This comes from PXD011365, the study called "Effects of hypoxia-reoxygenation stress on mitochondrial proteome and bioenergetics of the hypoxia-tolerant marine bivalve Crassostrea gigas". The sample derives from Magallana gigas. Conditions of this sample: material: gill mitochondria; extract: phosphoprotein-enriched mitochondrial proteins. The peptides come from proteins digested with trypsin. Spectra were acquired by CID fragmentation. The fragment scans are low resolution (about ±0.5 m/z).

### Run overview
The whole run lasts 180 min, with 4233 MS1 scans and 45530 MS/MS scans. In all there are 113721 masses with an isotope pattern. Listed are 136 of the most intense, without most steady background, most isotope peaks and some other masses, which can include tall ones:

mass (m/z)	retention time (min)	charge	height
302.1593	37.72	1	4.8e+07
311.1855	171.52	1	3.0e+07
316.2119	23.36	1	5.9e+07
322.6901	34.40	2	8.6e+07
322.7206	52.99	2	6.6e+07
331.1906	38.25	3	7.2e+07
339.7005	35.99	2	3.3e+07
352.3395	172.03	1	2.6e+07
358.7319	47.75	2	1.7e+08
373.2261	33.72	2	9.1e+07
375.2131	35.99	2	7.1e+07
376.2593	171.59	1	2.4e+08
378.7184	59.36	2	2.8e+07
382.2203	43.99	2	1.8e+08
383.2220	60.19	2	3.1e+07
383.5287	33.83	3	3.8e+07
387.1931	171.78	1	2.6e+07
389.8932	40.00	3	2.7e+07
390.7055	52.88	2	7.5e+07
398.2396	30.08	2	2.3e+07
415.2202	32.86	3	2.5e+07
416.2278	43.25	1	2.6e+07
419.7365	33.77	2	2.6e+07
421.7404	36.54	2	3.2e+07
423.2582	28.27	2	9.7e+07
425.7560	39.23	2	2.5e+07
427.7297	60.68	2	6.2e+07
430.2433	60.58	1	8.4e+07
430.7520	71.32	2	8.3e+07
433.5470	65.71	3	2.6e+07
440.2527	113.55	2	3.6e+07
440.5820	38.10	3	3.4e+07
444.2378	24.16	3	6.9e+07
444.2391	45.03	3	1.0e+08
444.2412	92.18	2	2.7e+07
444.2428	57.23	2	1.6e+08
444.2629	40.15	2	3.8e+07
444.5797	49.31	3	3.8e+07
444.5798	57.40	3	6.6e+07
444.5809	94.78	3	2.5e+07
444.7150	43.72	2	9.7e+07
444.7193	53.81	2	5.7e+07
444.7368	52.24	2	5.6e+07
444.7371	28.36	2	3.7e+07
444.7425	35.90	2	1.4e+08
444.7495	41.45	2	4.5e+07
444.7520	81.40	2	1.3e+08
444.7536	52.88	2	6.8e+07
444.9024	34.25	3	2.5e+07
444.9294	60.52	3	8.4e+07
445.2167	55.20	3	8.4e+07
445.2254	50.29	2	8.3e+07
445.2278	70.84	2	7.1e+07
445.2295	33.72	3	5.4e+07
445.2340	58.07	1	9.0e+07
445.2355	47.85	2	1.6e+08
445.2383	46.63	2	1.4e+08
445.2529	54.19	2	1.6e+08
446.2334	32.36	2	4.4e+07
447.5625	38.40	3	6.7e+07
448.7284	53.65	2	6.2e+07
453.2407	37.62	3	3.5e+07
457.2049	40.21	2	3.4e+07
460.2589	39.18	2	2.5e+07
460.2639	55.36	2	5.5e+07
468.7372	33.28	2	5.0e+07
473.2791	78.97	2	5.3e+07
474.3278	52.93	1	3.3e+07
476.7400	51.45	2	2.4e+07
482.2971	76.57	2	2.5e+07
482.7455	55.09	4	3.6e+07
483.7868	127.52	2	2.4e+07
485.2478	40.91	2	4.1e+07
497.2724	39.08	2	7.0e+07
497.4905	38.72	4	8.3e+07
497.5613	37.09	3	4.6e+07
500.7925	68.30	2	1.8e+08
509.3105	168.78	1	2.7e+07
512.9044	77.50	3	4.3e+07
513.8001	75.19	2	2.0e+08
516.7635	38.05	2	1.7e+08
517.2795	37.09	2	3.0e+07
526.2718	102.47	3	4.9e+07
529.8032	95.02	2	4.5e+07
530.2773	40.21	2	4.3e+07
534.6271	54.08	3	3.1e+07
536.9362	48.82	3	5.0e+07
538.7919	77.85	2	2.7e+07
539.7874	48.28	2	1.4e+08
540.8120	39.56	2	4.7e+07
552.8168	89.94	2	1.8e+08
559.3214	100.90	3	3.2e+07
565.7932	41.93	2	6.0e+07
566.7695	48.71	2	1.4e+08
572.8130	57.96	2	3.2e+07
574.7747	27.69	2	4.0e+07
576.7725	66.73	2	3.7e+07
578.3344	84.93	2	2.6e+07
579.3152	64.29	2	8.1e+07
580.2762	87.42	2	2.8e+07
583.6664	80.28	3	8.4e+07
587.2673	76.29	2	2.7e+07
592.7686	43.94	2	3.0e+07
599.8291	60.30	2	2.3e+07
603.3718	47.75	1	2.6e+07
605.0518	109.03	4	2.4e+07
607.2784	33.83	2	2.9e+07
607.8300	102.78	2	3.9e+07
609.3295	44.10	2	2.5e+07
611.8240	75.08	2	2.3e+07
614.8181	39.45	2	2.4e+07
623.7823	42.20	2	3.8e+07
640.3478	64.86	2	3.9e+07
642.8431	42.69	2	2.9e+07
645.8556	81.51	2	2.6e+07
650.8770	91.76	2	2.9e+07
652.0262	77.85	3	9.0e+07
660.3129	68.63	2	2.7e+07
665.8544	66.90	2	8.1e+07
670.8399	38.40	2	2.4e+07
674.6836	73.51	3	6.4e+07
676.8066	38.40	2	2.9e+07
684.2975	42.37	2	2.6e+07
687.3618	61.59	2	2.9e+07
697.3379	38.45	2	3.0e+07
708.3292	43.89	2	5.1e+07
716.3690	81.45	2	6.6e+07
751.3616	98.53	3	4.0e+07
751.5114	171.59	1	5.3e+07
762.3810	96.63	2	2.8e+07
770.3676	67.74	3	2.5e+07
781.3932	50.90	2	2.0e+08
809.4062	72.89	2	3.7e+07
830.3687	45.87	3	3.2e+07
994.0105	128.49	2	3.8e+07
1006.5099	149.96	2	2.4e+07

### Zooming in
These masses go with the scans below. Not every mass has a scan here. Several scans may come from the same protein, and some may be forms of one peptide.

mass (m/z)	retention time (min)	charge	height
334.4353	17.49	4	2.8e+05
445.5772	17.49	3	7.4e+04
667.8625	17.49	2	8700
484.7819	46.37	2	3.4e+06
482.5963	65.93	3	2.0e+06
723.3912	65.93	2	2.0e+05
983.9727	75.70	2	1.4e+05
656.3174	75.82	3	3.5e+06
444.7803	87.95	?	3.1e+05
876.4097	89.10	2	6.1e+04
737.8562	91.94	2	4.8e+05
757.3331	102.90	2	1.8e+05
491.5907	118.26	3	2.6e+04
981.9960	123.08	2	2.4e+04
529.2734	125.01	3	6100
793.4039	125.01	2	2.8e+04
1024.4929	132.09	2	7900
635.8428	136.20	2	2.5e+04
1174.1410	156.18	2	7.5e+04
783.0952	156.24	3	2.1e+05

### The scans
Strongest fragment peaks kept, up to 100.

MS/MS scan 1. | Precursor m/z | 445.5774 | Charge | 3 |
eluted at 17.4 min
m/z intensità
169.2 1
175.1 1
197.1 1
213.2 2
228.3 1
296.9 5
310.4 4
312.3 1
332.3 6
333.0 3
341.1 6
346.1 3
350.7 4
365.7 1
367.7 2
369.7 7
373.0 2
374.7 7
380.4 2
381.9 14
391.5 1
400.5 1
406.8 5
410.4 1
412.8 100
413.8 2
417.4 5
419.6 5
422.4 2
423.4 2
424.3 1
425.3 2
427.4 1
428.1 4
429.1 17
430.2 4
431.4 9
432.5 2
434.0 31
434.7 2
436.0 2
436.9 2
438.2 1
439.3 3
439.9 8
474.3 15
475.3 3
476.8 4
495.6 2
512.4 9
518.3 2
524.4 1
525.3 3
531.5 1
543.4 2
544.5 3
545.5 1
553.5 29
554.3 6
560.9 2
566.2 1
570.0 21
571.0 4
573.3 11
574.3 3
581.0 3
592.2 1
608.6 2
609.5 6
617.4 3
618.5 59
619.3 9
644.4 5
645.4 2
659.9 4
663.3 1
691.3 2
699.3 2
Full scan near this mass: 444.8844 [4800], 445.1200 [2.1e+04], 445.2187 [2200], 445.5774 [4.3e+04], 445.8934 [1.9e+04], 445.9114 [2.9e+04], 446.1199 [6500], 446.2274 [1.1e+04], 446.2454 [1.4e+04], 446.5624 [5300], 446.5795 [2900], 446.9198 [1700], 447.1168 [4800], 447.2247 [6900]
Peptide matches:
  VPDKGGHAVGLER (confidence 99%)
Fragment assignments: 474.3: y4; 573.3: y5; 644.4: y6; 512.4: y10(2+); 570.0: y11(2+); 618.5: y12(2+); 412.8: y12(3+); 346.1: b7(2+); 381.9: b8(2+); 431.4: b9(2+); 475.3: y4 iso1; 574.3: y5 iso1; 645.4: y6 iso1

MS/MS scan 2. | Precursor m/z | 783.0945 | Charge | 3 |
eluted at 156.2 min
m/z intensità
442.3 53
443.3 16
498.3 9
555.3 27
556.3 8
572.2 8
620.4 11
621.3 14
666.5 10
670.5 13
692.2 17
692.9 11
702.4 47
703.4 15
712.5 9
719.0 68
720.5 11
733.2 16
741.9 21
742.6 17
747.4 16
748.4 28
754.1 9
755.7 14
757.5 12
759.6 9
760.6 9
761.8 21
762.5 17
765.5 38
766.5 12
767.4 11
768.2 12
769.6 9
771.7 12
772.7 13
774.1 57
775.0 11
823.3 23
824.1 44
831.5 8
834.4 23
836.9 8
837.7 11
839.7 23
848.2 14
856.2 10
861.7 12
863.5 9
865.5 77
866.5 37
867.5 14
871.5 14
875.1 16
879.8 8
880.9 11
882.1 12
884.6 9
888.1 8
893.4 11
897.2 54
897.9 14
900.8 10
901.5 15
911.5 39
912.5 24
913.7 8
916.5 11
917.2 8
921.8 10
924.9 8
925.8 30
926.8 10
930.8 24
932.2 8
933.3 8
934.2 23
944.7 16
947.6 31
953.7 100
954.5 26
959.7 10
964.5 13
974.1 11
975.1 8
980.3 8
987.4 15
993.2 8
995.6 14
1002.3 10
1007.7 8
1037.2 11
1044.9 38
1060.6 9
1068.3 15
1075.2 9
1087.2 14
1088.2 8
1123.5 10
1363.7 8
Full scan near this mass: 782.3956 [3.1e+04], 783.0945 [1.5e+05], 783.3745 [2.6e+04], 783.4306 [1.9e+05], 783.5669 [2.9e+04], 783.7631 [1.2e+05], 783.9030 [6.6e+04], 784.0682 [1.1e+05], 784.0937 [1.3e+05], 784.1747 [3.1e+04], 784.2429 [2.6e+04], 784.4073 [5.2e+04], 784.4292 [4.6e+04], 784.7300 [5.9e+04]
Peptide matches:
  VVSLVTALQPMDEVYFLPGLR (confidence 99%)
Fragment assignments: 442.3: y4; 555.3: y5; 702.4: y6; 865.5: y7; 964.5: y8; 670.5: y11(2+); 719.0: y12(2+); 839.7: y14(2+); 875.1: y15(2+); 1075.2: y19(2+); 498.3: b5; 911.5: b9; 741.9: b14(2+); 897.2: b16(2+); 953.7: b17(2+); 1087.2: b20(2+); 947.6: y8-17; 765.5: b8-18; 443.3: y4 iso1; 556.3: y5 iso1; 703.4: y6 iso1; 766.5: b8-18 iso1; 866.5: y7 iso1; 912.5: b9 iso1

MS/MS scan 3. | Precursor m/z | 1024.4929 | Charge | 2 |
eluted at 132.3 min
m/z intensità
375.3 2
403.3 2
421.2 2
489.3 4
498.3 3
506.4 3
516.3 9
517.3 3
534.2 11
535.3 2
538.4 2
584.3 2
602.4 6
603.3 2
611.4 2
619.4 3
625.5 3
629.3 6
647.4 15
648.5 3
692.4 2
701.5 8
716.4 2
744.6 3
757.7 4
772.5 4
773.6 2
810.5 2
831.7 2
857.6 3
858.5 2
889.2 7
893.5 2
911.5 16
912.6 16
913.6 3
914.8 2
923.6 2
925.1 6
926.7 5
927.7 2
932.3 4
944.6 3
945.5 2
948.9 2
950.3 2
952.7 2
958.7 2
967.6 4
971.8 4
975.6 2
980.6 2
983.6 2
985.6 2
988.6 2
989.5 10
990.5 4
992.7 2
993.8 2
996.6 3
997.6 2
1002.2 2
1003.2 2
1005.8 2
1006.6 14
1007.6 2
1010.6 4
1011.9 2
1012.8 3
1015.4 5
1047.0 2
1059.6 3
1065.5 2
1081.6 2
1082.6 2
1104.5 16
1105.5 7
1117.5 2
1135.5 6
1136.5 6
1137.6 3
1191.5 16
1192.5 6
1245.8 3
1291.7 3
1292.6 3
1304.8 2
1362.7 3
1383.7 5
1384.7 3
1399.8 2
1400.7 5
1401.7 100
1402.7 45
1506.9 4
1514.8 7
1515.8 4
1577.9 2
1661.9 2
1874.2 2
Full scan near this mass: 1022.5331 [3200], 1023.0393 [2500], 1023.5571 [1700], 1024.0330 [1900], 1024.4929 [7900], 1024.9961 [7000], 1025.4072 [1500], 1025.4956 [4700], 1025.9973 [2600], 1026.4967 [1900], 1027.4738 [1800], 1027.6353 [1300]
Peptide matches:
  ISGEFLPLSN[Deamidated]GC[Carbamidomethyl]FSYTVR (confidence 99%)
Fragment assignments: 375.3: y3; 538.4: y4; 625.5: y5; 772.5: y6; 932.3: y7; 989.5: y8; 1104.5: y9; 1191.5: y10; 1401.7: y12; 1514.8: y13; 1661.9: y14; 534.2: b5; 647.4: b6; 744.6: b7; 857.6: b8; 944.6: b9; 1059.6: b10; 1383.7: y12-18; 516.3: b5-18; 629.3: b6-18; 619.4: a6; 716.4: a7; 517.3: b5-18 iso1; 535.3: b5 iso1; 648.5: b6 iso1; 773.6: y6 iso1; 858.5: b8 iso1; 990.5: y8 iso1; 1105.5: y9 iso1; 1192.5: y10 iso1; 1402.7: y12 iso1; 1515.8: y13 iso1

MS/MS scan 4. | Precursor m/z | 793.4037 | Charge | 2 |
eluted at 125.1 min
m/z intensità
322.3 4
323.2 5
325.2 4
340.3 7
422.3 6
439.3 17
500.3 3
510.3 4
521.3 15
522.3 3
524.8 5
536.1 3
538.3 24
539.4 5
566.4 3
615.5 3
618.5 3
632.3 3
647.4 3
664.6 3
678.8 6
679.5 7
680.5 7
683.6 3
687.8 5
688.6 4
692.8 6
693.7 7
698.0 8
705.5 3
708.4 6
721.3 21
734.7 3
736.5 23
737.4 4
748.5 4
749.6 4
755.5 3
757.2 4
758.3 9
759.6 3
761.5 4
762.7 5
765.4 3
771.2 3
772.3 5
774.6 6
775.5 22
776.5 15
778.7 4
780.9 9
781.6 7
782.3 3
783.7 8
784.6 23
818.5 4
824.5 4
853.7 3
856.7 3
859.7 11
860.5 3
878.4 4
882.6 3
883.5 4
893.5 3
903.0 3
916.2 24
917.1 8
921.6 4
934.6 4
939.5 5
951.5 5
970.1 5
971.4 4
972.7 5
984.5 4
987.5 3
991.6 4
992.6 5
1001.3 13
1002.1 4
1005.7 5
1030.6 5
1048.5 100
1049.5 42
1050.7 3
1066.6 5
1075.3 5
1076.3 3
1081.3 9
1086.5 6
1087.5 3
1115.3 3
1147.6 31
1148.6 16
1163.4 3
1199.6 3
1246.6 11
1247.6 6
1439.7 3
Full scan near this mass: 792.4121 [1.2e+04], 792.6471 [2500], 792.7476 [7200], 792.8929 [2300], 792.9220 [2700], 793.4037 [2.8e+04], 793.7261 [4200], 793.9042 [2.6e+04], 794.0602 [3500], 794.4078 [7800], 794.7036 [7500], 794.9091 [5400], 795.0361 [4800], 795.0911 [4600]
Peptide matches:
  NPQVVPGWGDLFEK (confidence 99%)
Fragment assignments: 708.4: y6; 951.5: y8; 1048.5: y9; 1147.6: y10; 1246.6: y11; 736.5: y13(2+); 340.3: b3; 439.3: b4; 538.3: b5; 878.4: b8; 1439.7: b13; 322.3: b3-18; 323.2: b3-17; 422.3: b4-17; 521.3: b5-17; 510.3: a5; 784.6: prec-18(2+); 522.3: b5-17 iso1; 539.4: b5 iso1; 1049.5: y9 iso1; 1148.6: y10 iso1; 1247.6: y11 iso1

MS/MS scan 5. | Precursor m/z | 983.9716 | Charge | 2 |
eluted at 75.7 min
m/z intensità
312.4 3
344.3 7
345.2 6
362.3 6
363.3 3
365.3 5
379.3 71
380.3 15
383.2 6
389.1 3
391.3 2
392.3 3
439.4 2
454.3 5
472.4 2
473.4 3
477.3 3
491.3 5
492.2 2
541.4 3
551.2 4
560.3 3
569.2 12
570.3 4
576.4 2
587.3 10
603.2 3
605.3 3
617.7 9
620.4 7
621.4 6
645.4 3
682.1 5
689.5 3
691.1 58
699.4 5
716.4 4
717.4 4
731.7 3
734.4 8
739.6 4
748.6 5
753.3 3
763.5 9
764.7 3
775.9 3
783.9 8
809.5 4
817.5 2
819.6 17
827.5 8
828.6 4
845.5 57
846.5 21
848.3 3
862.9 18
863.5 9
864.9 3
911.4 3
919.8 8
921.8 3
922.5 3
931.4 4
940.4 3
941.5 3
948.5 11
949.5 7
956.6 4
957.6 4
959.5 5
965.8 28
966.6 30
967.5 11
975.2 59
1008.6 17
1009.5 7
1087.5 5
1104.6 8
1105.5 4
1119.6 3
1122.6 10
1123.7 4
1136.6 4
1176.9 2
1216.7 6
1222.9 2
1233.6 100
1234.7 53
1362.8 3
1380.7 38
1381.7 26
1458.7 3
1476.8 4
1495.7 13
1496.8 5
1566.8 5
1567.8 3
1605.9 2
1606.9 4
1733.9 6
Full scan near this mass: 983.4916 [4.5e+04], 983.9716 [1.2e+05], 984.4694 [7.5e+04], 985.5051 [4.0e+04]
Peptide matches:
  EISAADFPQYPKEEQSK (confidence 99%)
Fragment assignments: 362.3: y3; 491.3: y4; 620.4: y5; 845.5: y7; 1008.6: y8; 1136.6: y9; 1233.6: y10; 617.7: y10(2+); 1380.7: y11; 691.1: y11(2+); 1495.7: y12; 1566.8: y13; 783.9: y13(2+); 819.6: y14(2+); 862.9: y15(2+); 919.8: y16(2+); 472.4: b5; 587.3: b6; 734.4: b7; 959.5: b9; 1122.6: b10; 1476.8: b13; 1605.9: b14; 1733.9: b15; 344.3: y3-18; 473.4: y4-18; 603.2: y5-17; 827.5: y7-18; 1119.6: y9-17; 1362.8: y11-18; 383.2: b4-18; 454.3: b5-18; 569.2: b6-18; 716.4: b7-18; 1104.6: b10-18; 1458.7: b13-18; 975.2: prec-18(2+); 492.2: y4 iso1; 828.6: y7-18 iso1; 846.5: y7 iso1; 1009.5: y8 iso1; 1123.7: b10 iso1; 1234.7: y10 iso1; 1381.7: y11 iso1; 1496.8: y12 iso1; 1567.8: y13 iso1

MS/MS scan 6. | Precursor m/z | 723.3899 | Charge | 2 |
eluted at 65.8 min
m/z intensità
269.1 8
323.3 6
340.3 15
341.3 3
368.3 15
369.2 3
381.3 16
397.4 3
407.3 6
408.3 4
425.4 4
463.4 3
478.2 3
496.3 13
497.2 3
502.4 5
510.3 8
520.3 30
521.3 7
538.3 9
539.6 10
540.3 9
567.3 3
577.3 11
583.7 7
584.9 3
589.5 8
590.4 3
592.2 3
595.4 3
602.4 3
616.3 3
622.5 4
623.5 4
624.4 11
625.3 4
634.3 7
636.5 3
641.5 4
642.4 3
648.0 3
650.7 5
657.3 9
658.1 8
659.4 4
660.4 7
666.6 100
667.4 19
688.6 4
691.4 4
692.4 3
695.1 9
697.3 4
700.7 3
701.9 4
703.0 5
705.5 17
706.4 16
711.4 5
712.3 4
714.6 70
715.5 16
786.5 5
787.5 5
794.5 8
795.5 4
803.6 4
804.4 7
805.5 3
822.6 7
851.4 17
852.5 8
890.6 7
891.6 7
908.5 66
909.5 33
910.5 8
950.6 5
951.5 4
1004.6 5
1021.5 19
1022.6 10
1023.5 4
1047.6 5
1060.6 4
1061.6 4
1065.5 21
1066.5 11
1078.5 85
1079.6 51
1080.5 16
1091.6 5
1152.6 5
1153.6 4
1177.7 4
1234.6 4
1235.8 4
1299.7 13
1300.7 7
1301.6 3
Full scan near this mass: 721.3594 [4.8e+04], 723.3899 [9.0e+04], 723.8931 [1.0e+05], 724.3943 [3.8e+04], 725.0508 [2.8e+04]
Peptide matches:
  GGPGVGLGGGLKDSFK (confidence 99%)
Fragment assignments: 381.3: y3; 496.3: y4; 624.4: y5; 794.5: y7; 851.4: y8; 908.5: y9; 1021.5: y10; 1078.5: y11; 540.3: y11(2+); 1177.7: y12; 589.5: y12(2+); 1234.6: y13; 666.6: y14(2+); 695.1: y15(2+); 269.1: b4; 368.3: b5; 538.3: b7; 595.4: b8; 822.6: b11; 950.6: b12; 1065.5: b13; 1152.6: b14; 1299.7: b15; 1004.6: y10-17; 1060.6: y11-18; 407.3: b6-18; 520.3: b7-18; 577.3: b8-18; 634.3: b9-18; 691.4: b10-18; 804.4: b11-18; 1047.6: b13-18; 340.3: a5; 510.3: a7; 567.3: a8; 714.6: prec-18(2+); 369.2: b5 iso1; 497.2: y4 iso1; 625.3: y5 iso1; 795.5: y7 iso1; 805.5: b11-18 iso1; 852.5: y8 iso1; 909.5: y9 iso1; 1022.6: y10 iso1; 1066.5: b13 iso1; 1079.6: y11 iso1; 1153.6: b14 iso1; 1300.7: b15 iso1

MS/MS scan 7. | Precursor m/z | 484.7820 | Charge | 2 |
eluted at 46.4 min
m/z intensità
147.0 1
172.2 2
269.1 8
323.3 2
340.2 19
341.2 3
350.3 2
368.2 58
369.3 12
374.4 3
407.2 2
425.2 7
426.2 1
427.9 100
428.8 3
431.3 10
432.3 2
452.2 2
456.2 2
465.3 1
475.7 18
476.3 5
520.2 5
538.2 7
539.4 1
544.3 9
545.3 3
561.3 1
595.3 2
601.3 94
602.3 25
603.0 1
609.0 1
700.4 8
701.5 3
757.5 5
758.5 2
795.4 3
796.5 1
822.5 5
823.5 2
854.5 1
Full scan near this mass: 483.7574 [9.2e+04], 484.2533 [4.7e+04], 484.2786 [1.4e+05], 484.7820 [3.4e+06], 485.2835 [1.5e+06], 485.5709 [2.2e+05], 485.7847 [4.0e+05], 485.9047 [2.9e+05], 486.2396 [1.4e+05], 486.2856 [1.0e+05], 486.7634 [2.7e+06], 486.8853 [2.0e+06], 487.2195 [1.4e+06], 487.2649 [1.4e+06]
Relative to scan 6, the neutral mass is about 477.22 Da lighter. The peaks in common include scan 6's b4, b5, b7, b8 and b11. Moved by the same mass: that scan's y8 to 374.4 (y4 here), y9 to 431.3 (y5 here), y10 to 544.3 (y6 here), y11 to 601.3 (y7 here), y12 to 700.4 (y8 here).
Peptide matches:
  GGPGVGLGGGLK (confidence 99%)
Fragment assignments: 374.4: y4; 431.3: y5; 544.3: y6; 601.3: y7; 700.4: y8; 757.5: y9; 427.9: y10(2+); 456.2: y11(2+); 269.1: b4; 368.2: b5; 425.2: b6; 538.2: b7; 595.3: b8; 822.5: b11; 350.3: b5-18; 407.2: b6-18; 520.2: b7-18; 340.2: a5; 475.7: prec-18(2+); 369.3: b5 iso1; 426.2: b6 iso1; 432.3: y5 iso1; 539.4: b7 iso1; 545.3: y6 iso1; 602.3: y7 iso1; 701.5: y8 iso1; 758.5: y9 iso1; 823.5: b11 iso1

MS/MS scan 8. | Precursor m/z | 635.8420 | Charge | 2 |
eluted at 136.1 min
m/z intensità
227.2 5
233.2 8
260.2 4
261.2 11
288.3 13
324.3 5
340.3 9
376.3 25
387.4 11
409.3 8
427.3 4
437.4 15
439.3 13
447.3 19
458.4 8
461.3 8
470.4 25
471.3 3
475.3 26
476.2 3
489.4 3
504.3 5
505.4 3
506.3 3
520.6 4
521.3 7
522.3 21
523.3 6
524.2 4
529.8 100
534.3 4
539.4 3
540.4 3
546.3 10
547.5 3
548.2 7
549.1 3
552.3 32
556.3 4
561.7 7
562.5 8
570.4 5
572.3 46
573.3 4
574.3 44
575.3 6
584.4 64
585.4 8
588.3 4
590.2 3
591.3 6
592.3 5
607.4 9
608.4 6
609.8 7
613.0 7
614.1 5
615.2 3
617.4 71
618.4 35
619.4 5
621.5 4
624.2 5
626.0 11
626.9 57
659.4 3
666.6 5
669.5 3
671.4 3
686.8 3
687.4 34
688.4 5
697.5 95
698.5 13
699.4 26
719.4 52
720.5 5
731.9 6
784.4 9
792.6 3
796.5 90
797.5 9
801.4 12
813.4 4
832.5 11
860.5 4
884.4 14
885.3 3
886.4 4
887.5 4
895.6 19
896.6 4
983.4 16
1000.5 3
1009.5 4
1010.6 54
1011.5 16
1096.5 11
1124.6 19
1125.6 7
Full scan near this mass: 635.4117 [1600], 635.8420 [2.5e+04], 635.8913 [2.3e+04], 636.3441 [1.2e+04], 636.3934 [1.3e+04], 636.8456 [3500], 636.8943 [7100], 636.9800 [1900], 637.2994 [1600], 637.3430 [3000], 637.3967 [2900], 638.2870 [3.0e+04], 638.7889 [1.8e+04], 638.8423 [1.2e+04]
Peptide matches:
  [Gln->pyro-Glu]-QTPELFNAVLR (confidence 99%)
Fragment assignments: 288.3: y2; 387.4: y3; 458.4: y4; 572.3: y5; 719.4: y6; 832.5: y7; 529.8: y9(2+); 439.3: b4; 552.3: b5; 699.4: b6; 813.4: b7; 884.4: b8; 983.4: b9; 1096.5: b10; 534.3: b5-18; 671.4: a6; 626.9: prec-18(2+); 573.3: y5 iso1; 720.5: y6 iso1; 885.3: b8 iso1

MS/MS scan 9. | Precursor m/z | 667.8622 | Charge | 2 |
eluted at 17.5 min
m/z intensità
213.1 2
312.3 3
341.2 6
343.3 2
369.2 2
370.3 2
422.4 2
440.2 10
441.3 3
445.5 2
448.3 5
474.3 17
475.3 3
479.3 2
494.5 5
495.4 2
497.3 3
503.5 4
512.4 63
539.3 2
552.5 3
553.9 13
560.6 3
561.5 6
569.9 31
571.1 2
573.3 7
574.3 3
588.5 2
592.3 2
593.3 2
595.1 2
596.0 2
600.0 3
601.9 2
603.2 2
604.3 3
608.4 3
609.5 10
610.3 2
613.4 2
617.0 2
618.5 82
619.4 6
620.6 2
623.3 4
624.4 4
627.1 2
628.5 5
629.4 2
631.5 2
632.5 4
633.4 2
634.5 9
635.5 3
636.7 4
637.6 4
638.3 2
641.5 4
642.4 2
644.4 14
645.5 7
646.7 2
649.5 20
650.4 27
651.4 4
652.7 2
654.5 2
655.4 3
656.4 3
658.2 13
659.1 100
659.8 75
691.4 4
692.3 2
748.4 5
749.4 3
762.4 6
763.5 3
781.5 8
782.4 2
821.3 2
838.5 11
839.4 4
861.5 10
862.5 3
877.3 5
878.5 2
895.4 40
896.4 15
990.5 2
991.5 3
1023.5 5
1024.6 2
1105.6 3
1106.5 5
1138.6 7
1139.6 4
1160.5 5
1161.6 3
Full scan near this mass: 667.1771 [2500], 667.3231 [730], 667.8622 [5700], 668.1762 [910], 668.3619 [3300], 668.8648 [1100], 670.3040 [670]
The same neutral mass as scan 1, at another charge and at about the same time. Recurring here: scan 1's y4, y5, y6, y10(2+), y11(2+) and y12(2+).
Peptide matches:
  VPDKGGHAVGLER (confidence 99%)
Fragment assignments: 474.3: y4; 573.3: y5; 644.4: y6; 781.5: y7; 838.5: y8; 895.4: y9; 1023.5: y10; 512.4: y10(2+); 1138.6: y11; 569.9: y11(2+); 618.5: y12(2+); 440.2: b4; 497.3: b5; 691.4: b7; 762.4: b8; 861.5: b9; 1160.5: b12; 609.5: y12-18(2+); 479.3: b5-18; 659.1: prec-18(2+); 659.8: prec-17(2+); 441.3: b4 iso1; 475.3: y4 iso1; 574.3: y5 iso1; 645.5: y6 iso1; 692.3: b7 iso1; 763.5: b8 iso1; 782.4: y7 iso1; 839.4: y8 iso1; 862.5: b9 iso1; 896.4: y9 iso1; 1024.6: y10 iso1; 1139.6: y11 iso1; 1161.6: b12 iso1

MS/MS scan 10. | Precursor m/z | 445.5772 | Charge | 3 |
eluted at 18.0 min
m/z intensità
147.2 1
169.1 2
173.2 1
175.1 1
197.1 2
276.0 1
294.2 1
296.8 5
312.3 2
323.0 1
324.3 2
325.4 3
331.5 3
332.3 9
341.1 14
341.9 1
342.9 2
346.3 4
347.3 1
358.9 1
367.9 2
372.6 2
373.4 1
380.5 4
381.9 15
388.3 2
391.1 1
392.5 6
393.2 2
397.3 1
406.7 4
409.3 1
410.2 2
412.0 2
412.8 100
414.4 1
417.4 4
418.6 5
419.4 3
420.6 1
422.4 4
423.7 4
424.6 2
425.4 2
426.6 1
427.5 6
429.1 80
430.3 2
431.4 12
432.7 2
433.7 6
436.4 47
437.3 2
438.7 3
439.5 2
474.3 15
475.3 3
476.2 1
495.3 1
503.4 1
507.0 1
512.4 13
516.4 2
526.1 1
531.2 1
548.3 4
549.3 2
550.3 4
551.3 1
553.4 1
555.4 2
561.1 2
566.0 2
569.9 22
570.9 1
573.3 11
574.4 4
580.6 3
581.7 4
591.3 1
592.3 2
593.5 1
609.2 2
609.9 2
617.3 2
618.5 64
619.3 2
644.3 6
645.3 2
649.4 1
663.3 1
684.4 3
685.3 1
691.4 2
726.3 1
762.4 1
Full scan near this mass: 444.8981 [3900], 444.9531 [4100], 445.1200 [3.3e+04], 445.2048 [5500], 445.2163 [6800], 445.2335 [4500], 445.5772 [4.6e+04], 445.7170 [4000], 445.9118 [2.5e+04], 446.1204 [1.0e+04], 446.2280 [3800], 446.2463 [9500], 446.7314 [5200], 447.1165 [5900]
Same neutral mass as scan 9, in a different charge state and at about the same time. The peaks in common include scan 9's y4, y5, y6, y10(2+), y11(2+) and y12(2+).
Peptide matches:
  VPDKGGHAVGLER (confidence 99%)
Fragment assignments: 474.3: y4; 573.3: y5; 644.3: y6; 512.4: y10(2+); 569.9: y11(2+); 618.5: y12(2+); 412.8: y12(3+); 346.3: b7(2+); 381.9: b8(2+); 431.4: b9(2+); 475.3: y4 iso1; 574.4: y5 iso1; 645.3: y6 iso1

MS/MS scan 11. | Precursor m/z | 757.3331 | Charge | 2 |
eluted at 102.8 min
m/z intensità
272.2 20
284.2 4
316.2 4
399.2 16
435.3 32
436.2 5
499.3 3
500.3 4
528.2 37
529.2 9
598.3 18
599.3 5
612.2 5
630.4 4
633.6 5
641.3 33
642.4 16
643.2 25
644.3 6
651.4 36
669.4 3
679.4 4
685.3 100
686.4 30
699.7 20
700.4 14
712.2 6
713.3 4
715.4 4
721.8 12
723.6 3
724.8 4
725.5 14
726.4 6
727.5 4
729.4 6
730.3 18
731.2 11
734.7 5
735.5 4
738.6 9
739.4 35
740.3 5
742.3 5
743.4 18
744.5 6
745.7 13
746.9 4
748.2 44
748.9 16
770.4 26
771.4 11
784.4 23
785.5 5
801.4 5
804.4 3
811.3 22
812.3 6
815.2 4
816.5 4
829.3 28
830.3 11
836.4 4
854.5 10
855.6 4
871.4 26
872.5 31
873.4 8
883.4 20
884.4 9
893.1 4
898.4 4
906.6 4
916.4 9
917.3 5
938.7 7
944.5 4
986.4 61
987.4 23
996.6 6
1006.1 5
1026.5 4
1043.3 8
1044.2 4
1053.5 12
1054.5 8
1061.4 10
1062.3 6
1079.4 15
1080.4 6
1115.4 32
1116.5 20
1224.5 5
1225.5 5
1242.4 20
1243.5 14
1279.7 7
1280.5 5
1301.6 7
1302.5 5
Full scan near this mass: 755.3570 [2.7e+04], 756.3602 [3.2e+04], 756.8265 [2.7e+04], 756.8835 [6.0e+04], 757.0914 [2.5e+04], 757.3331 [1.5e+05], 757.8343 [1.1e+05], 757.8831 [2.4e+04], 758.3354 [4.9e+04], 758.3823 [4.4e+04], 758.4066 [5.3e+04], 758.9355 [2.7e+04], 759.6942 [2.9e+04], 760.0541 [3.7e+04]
Peptide matches:
  DPWEDSVSYYPR (confidence 99%)
Fragment assignments: 272.2: y2; 435.3: y3; 598.3: y4; 685.3: y5; 784.4: y6; 871.4: y7; 986.4: y8; 1115.4: y9; 1301.6: y10; 651.4: y10(2+); 399.2: b3; 528.2: b4; 643.2: b5; 730.3: b6; 829.3: b7; 916.4: b8; 1079.4: b9; 1242.4: b10; 712.2: b6-18; 811.3: b7-18; 898.4: b8-18; 1061.4: b9-18; 1224.5: b10-18; 500.3: a4; 748.2: prec-18(2+); 529.2: b4 iso1; 599.3: y4 iso1; 644.3: b5 iso1; 686.4: y5 iso1; 785.5: y6 iso1; 812.3: b7-18 iso1; 830.3: b7 iso1; 917.3: b8 iso1; 987.4: y8 iso1; 1062.3: b9-18 iso1; 1080.4: b9 iso1; 1116.5: y9 iso1; 1225.5: b10-18 iso1; 1243.5: b10 iso1; 1302.5: y10 iso1

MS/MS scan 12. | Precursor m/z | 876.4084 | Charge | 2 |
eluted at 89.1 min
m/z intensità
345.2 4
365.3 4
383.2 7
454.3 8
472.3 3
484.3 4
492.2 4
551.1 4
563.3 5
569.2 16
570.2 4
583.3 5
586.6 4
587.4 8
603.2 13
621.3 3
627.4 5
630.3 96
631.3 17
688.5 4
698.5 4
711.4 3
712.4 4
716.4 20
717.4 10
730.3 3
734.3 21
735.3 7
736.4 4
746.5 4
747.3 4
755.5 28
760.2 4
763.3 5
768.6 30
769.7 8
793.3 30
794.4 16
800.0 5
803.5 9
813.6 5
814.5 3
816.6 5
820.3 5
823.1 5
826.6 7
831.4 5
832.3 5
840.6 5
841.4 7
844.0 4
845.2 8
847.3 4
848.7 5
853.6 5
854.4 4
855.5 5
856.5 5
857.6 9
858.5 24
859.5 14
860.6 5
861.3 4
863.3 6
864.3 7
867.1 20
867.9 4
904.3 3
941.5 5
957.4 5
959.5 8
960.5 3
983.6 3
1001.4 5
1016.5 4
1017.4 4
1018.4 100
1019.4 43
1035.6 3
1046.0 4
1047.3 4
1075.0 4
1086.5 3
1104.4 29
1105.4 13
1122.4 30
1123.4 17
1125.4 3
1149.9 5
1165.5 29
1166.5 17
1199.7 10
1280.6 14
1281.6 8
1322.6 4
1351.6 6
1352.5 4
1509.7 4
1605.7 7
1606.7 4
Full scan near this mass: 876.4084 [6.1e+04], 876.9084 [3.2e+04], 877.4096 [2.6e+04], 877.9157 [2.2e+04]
Relative to scan 5, this peptide measures about 215.13 Da lighter. The peaks in common include that scan's b5, b7, b9 and b10. Moved by the same mass: that scan's y7 to 630.3 (y5 here), y8 to 793.3 (y6 here), y10 to 1018.4 (y8 here), y11 to 1165.5 (y9 here), y12 to 1280.6 (y10 here).
Peptide matches:
  EISAADFPQYPKEEQ (confidence 99%)
Fragment assignments: 630.3: y5; 793.3: y6; 1018.4: y8; 1165.5: y9; 1280.6: y10; 1351.6: y11; 1509.7: y13; 755.5: y13(2+); 472.3: b5; 734.3: b7; 831.4: b8; 959.5: b9; 1122.4: b10; 904.3: y7-17; 1001.4: y8-17; 383.2: b4-18; 569.2: b6-18; 716.4: b7-18; 1104.4: b10-18; 570.2: b6-18 iso1; 631.3: y5 iso1; 717.4: b7-18 iso1; 735.3: b7 iso1; 794.4: y6 iso1; 960.5: b9 iso1; 1019.4: y8 iso1; 1123.4: b10 iso1; 1166.5: y9 iso1; 1281.6: y10 iso1; 1352.5: y11 iso1

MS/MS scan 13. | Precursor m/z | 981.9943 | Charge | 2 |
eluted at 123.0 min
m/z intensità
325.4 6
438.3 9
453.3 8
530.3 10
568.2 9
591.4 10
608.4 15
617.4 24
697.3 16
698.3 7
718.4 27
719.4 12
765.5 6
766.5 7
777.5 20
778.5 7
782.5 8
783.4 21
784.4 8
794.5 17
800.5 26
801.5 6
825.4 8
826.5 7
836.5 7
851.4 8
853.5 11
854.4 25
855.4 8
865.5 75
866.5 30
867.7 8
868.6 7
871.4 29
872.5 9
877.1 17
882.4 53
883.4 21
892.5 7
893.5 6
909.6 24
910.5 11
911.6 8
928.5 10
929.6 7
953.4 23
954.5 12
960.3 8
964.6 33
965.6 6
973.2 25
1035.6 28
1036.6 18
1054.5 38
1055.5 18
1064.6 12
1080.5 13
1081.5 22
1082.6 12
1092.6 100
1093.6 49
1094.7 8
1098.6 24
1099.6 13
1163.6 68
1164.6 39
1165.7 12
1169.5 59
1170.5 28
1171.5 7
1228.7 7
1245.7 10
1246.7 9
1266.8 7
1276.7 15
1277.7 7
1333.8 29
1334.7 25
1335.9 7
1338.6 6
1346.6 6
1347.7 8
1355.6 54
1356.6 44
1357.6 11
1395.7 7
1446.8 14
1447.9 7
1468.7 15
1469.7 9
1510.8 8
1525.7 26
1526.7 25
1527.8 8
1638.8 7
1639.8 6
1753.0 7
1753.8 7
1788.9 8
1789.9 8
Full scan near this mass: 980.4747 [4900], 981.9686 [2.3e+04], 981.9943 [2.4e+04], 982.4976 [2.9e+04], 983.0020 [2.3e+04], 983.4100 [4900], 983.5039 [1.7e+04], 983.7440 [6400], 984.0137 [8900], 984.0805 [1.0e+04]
Peptide matches:
  ANDSELGLAGGIFTSNLQR (confidence 99%)
Fragment assignments: 530.3: y4; 617.4: y5; 718.4: y6; 865.5: y7; 1035.6: y9; 1092.6: y10; 1163.6: y11; 1276.7: y12; 1333.8: y13; 1446.8: y14; 800.5: b8; 871.4: b9; 928.5: b10; 1098.6: b12; 1245.7: b13; 1346.6: b14; 1788.9: b18; 782.5: b8-18; 783.4: b8-17; 853.5: b9-18; 854.4: b9-17; 1080.5: b12-18; 1081.5: b12-17; 1228.7: b13-17; 973.2: prec-18(2+); 719.4: y6 iso1; 784.4: b8-17 iso1; 801.5: b8 iso1; 855.4: b9-17 iso1; 866.5: y7 iso1; 872.5: b9 iso1; 929.6: b10 iso1; 1036.6: y9 iso1; 1082.6: b12-17 iso1; 1093.6: y10 iso1; 1099.6: b12 iso1; 1164.6: y11 iso1; 1246.7: b13 iso1; 1277.7: y12 iso1; 1334.7: y13 iso1; 1447.9: y14 iso1; 1789.9: b18 iso1

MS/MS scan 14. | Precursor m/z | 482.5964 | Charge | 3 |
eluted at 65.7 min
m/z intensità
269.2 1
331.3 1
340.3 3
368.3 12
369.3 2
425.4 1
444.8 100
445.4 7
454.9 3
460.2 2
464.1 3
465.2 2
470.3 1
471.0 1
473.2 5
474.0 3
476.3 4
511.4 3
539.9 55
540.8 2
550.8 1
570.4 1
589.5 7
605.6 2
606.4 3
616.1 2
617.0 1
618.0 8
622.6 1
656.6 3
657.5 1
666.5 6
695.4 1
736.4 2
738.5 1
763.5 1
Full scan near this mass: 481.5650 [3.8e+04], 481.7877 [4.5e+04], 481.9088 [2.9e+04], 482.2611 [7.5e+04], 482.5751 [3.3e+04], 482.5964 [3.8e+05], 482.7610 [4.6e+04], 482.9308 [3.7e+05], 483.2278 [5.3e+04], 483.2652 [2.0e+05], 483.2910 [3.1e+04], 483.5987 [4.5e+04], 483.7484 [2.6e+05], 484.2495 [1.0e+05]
Same neutral mass as scan 6, in a different charge state and at about the same time. Recurring here: that scan's b5, y11(2+), y12(2+) and y14(2+).
Peptide matches:
  GGPGVGLGGGLKDSFK (confidence 99%)
Fragment assignments: 454.9: y9(2+); 511.4: y10(2+); 539.9: y11(2+); 589.5: y12(2+); 618.0: y13(2+); 666.5: y14(2+); 444.8: y14(3+); 368.3: b5; 606.4: y5-18

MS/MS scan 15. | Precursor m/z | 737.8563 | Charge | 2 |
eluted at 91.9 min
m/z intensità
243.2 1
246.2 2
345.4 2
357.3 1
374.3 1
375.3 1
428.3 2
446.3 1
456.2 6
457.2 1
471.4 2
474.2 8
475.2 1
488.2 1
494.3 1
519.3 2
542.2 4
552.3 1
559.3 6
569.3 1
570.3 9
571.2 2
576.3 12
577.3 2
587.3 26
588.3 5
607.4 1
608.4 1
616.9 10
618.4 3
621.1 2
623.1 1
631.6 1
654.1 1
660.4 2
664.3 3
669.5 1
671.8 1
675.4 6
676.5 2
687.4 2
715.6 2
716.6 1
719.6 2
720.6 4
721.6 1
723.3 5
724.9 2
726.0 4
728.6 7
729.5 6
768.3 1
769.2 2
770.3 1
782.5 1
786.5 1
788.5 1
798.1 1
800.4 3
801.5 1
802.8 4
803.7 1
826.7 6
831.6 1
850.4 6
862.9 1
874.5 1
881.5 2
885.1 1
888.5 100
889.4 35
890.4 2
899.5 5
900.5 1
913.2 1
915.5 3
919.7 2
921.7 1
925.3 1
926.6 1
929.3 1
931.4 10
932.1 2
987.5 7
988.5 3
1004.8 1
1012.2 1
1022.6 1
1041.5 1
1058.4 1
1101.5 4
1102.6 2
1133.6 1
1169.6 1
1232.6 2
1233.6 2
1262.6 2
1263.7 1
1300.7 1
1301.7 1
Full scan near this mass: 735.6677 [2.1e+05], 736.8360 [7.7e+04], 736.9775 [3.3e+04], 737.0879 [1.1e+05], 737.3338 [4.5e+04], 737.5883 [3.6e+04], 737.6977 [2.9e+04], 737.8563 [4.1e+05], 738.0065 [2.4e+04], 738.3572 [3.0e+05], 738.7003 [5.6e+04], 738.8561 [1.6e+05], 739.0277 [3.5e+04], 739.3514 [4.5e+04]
Peptide matches:
  IEMNVPMNELER (confidence 99%)
Fragment assignments: 888.5: y7; 987.5: y8; 1101.5: y9; 1232.6: y10; 616.9: y10(2+); 587.3: b5; 471.4: b4-17; 570.3: b5-17; 559.3: a5; 571.2: b5-17 iso1; 588.3: b5 iso1; 889.4: y7 iso1; 988.5: y8 iso1; 1102.6: y9 iso1; 1233.6: y10 iso1

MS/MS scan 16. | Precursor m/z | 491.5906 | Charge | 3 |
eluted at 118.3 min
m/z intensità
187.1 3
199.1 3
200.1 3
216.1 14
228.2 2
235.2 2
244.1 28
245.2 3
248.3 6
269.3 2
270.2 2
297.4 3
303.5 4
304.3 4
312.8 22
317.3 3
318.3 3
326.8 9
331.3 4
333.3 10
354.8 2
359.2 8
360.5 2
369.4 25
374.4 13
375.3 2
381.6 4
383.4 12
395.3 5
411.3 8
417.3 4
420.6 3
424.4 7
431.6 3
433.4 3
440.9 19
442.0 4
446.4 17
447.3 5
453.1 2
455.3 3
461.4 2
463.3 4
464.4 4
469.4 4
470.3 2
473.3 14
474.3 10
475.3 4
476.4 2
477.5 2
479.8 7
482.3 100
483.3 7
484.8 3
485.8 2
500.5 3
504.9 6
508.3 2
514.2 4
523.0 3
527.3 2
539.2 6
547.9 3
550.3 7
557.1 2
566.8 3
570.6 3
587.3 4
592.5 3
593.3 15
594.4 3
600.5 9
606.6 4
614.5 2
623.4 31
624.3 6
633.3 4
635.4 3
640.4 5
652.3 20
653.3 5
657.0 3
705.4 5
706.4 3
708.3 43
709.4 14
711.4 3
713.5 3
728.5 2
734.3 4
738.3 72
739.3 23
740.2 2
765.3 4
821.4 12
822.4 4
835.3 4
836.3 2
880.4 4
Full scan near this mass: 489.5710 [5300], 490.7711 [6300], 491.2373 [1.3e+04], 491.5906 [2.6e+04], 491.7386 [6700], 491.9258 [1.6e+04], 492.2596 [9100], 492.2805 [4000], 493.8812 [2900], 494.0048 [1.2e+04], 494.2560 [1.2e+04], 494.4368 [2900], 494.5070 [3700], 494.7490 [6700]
Peptide matches:
  C[Carbamidomethyl]IHQILDFLADK (confidence 99%)
Fragment assignments: 333.3: y3; 446.4: y4; 593.3: y5; 708.3: y6; 821.4: y7; 600.5: y10(2+); 539.2: b4; 652.3: b5; 326.8: b5(2+); 765.3: b6; 383.4: b6(2+); 880.4: b7; 440.9: b7(2+); 244.1: y2-18; 374.4: b6-18(2+); 411.3: y7(2+) or b3; 447.3: y4 iso1; 594.4: y5 iso1; 653.3: b5 iso1; 709.4: y6 iso1; 822.4: y7 iso1

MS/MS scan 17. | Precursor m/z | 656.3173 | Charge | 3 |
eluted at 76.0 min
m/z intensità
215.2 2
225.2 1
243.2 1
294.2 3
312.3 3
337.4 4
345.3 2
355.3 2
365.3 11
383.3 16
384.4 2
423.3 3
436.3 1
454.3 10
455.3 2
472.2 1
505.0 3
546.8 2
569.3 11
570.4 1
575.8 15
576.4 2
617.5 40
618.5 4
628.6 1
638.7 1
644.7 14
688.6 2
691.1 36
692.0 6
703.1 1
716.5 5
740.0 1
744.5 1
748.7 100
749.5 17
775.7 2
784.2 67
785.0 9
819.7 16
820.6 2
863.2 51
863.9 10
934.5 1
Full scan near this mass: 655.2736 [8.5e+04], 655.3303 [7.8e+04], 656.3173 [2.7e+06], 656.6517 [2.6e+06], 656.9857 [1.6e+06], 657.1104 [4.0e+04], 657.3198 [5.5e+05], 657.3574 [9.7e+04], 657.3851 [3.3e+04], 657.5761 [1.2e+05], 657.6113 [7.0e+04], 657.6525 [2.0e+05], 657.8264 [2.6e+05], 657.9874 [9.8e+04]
The same neutral mass as scan 5, at another charge and at about the same time. Shared peaks include that scan's y10(2+), y11(2+), y13(2+), y14(2+) and y15(2+).
Peptide matches:
  EISAADFPQYPKEEQSK (confidence 99%)
Fragment assignments: 423.3: y7(2+); 505.0: y8(2+); 617.5: y10(2+); 691.1: y11(2+); 748.7: y12(2+); 784.2: y13(2+); 819.7: y14(2+); 863.2: y15(2+); 575.8: y15(3+); 294.2: b6(2+); 312.3: b3-18; 383.3: b4-18; 454.3: b5-18; 716.5: b7-18; 215.2: a2; 569.3: b6-18 or y9(2+); 384.4: b4-18 iso1; 455.3: b5-18 iso1

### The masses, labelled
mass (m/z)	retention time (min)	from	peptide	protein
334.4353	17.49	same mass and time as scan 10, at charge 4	VPDKGGHAVGLER	Cytochrome c oxidase subunit 5B, mitochondrial (K1PZT2)
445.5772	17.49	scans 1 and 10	VPDKGGHAVGLER	Cytochrome c oxidase subunit 5B, mitochondrial (K1PZT2)
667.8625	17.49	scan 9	VPDKGGHAVGLER	Cytochrome c oxidase subunit 5B, mitochondrial (K1PZT2)
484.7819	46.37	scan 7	GGPGVGLGGGLK	Cytochrome c oxidase subunit 5B, mitochondrial (K1PZT2)
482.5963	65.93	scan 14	GGPGVGLGGGLKDSFK	Cytochrome c oxidase subunit 5B, mitochondrial (K1PZT2)
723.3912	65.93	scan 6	GGPGVGLGGGLKDSFK	Cytochrome c oxidase subunit 5B, mitochondrial (K1PZT2)
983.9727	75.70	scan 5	EISAADFPQYPKEEQSK	Cytochrome c oxidase subunit 5B, mitochondrial (K1PZT2)
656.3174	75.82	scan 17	EISAADFPQYPKEEQSK	Cytochrome c oxidase subunit 5B, mitochondrial (K1PZT2)
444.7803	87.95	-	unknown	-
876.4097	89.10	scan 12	EISAADFPQYPKEEQ	Cytochrome c oxidase subunit 5B, mitochondrial (K1PZT2)
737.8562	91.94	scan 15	IEMNVPMNELER	Uncharacterized protein (A0A8W8IGH8)
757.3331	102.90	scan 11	DPWEDSVSYYPR	Cytochrome c oxidase subunit 5B, mitochondrial (K1PZT2)
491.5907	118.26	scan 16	C[Carbamidomethyl]IHQILDFLADK	Uncharacterized protein (A0A8W8IGH8)
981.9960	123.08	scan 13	ANDSELGLAGGIFTSNLQR	Aldehyde dehydrogenase domain-containing protein (A0A8W8MEV5)
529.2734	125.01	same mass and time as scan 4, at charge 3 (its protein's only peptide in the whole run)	NPQVVPGWGDLFEK	Solute carrier family 13 member 3 (A0A8W8KA96) (rests on one peptide)
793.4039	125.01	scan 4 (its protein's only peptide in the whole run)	NPQVVPGWGDLFEK	Solute carrier family 13 member 3 (A0A8W8KA96) (rests on one peptide)
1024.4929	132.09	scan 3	ISGEFLPLSN[Deamidated]GC[Carbamidomethyl]FSYTVR	Aldehyde dehydrogenase domain-containing protein (A0A8W8MEV5)
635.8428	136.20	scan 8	[Gln->pyro-Glu]-QTPELFNAVLR	Uncharacterized protein (A0A8W8IGH8)
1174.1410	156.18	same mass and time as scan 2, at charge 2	VVSLVTALQPMDEVYFLPGLR	Uncharacterized protein (A0A8W8IGH8)
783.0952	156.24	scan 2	VVSLVTALQPMDEVYFLPGLR	Uncharacterized protein (A0A8W8IGH8)

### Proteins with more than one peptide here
- Scans 1, 5, 6, 7, 9, 10, 11, 12, 14 and 17: 6 peptides of Cytochrome c oxidase subunit 5B, mitochondrial (CGI_10019936, K1PZT2, Magallana gigas). These scans cover residues 34-49, 59-71, 82-93 and 149-165 of its 171 residues.
- Scans 2, 8, 15 and 16: 4 peptides of Uncharacterized protein (A0A8W8IGH8, Magallana gigas). These scans cover residues 224-234, 455-475, 503-514 and 629-640 of its 660 residues.
- Scans 3 and 13: 2 peptides of Aldehyde dehydrogenase domain-containing protein (A0A8W8MEV5, Magallana gigas). These scans cover residues 175-192 and 458-476 of its 540 residues.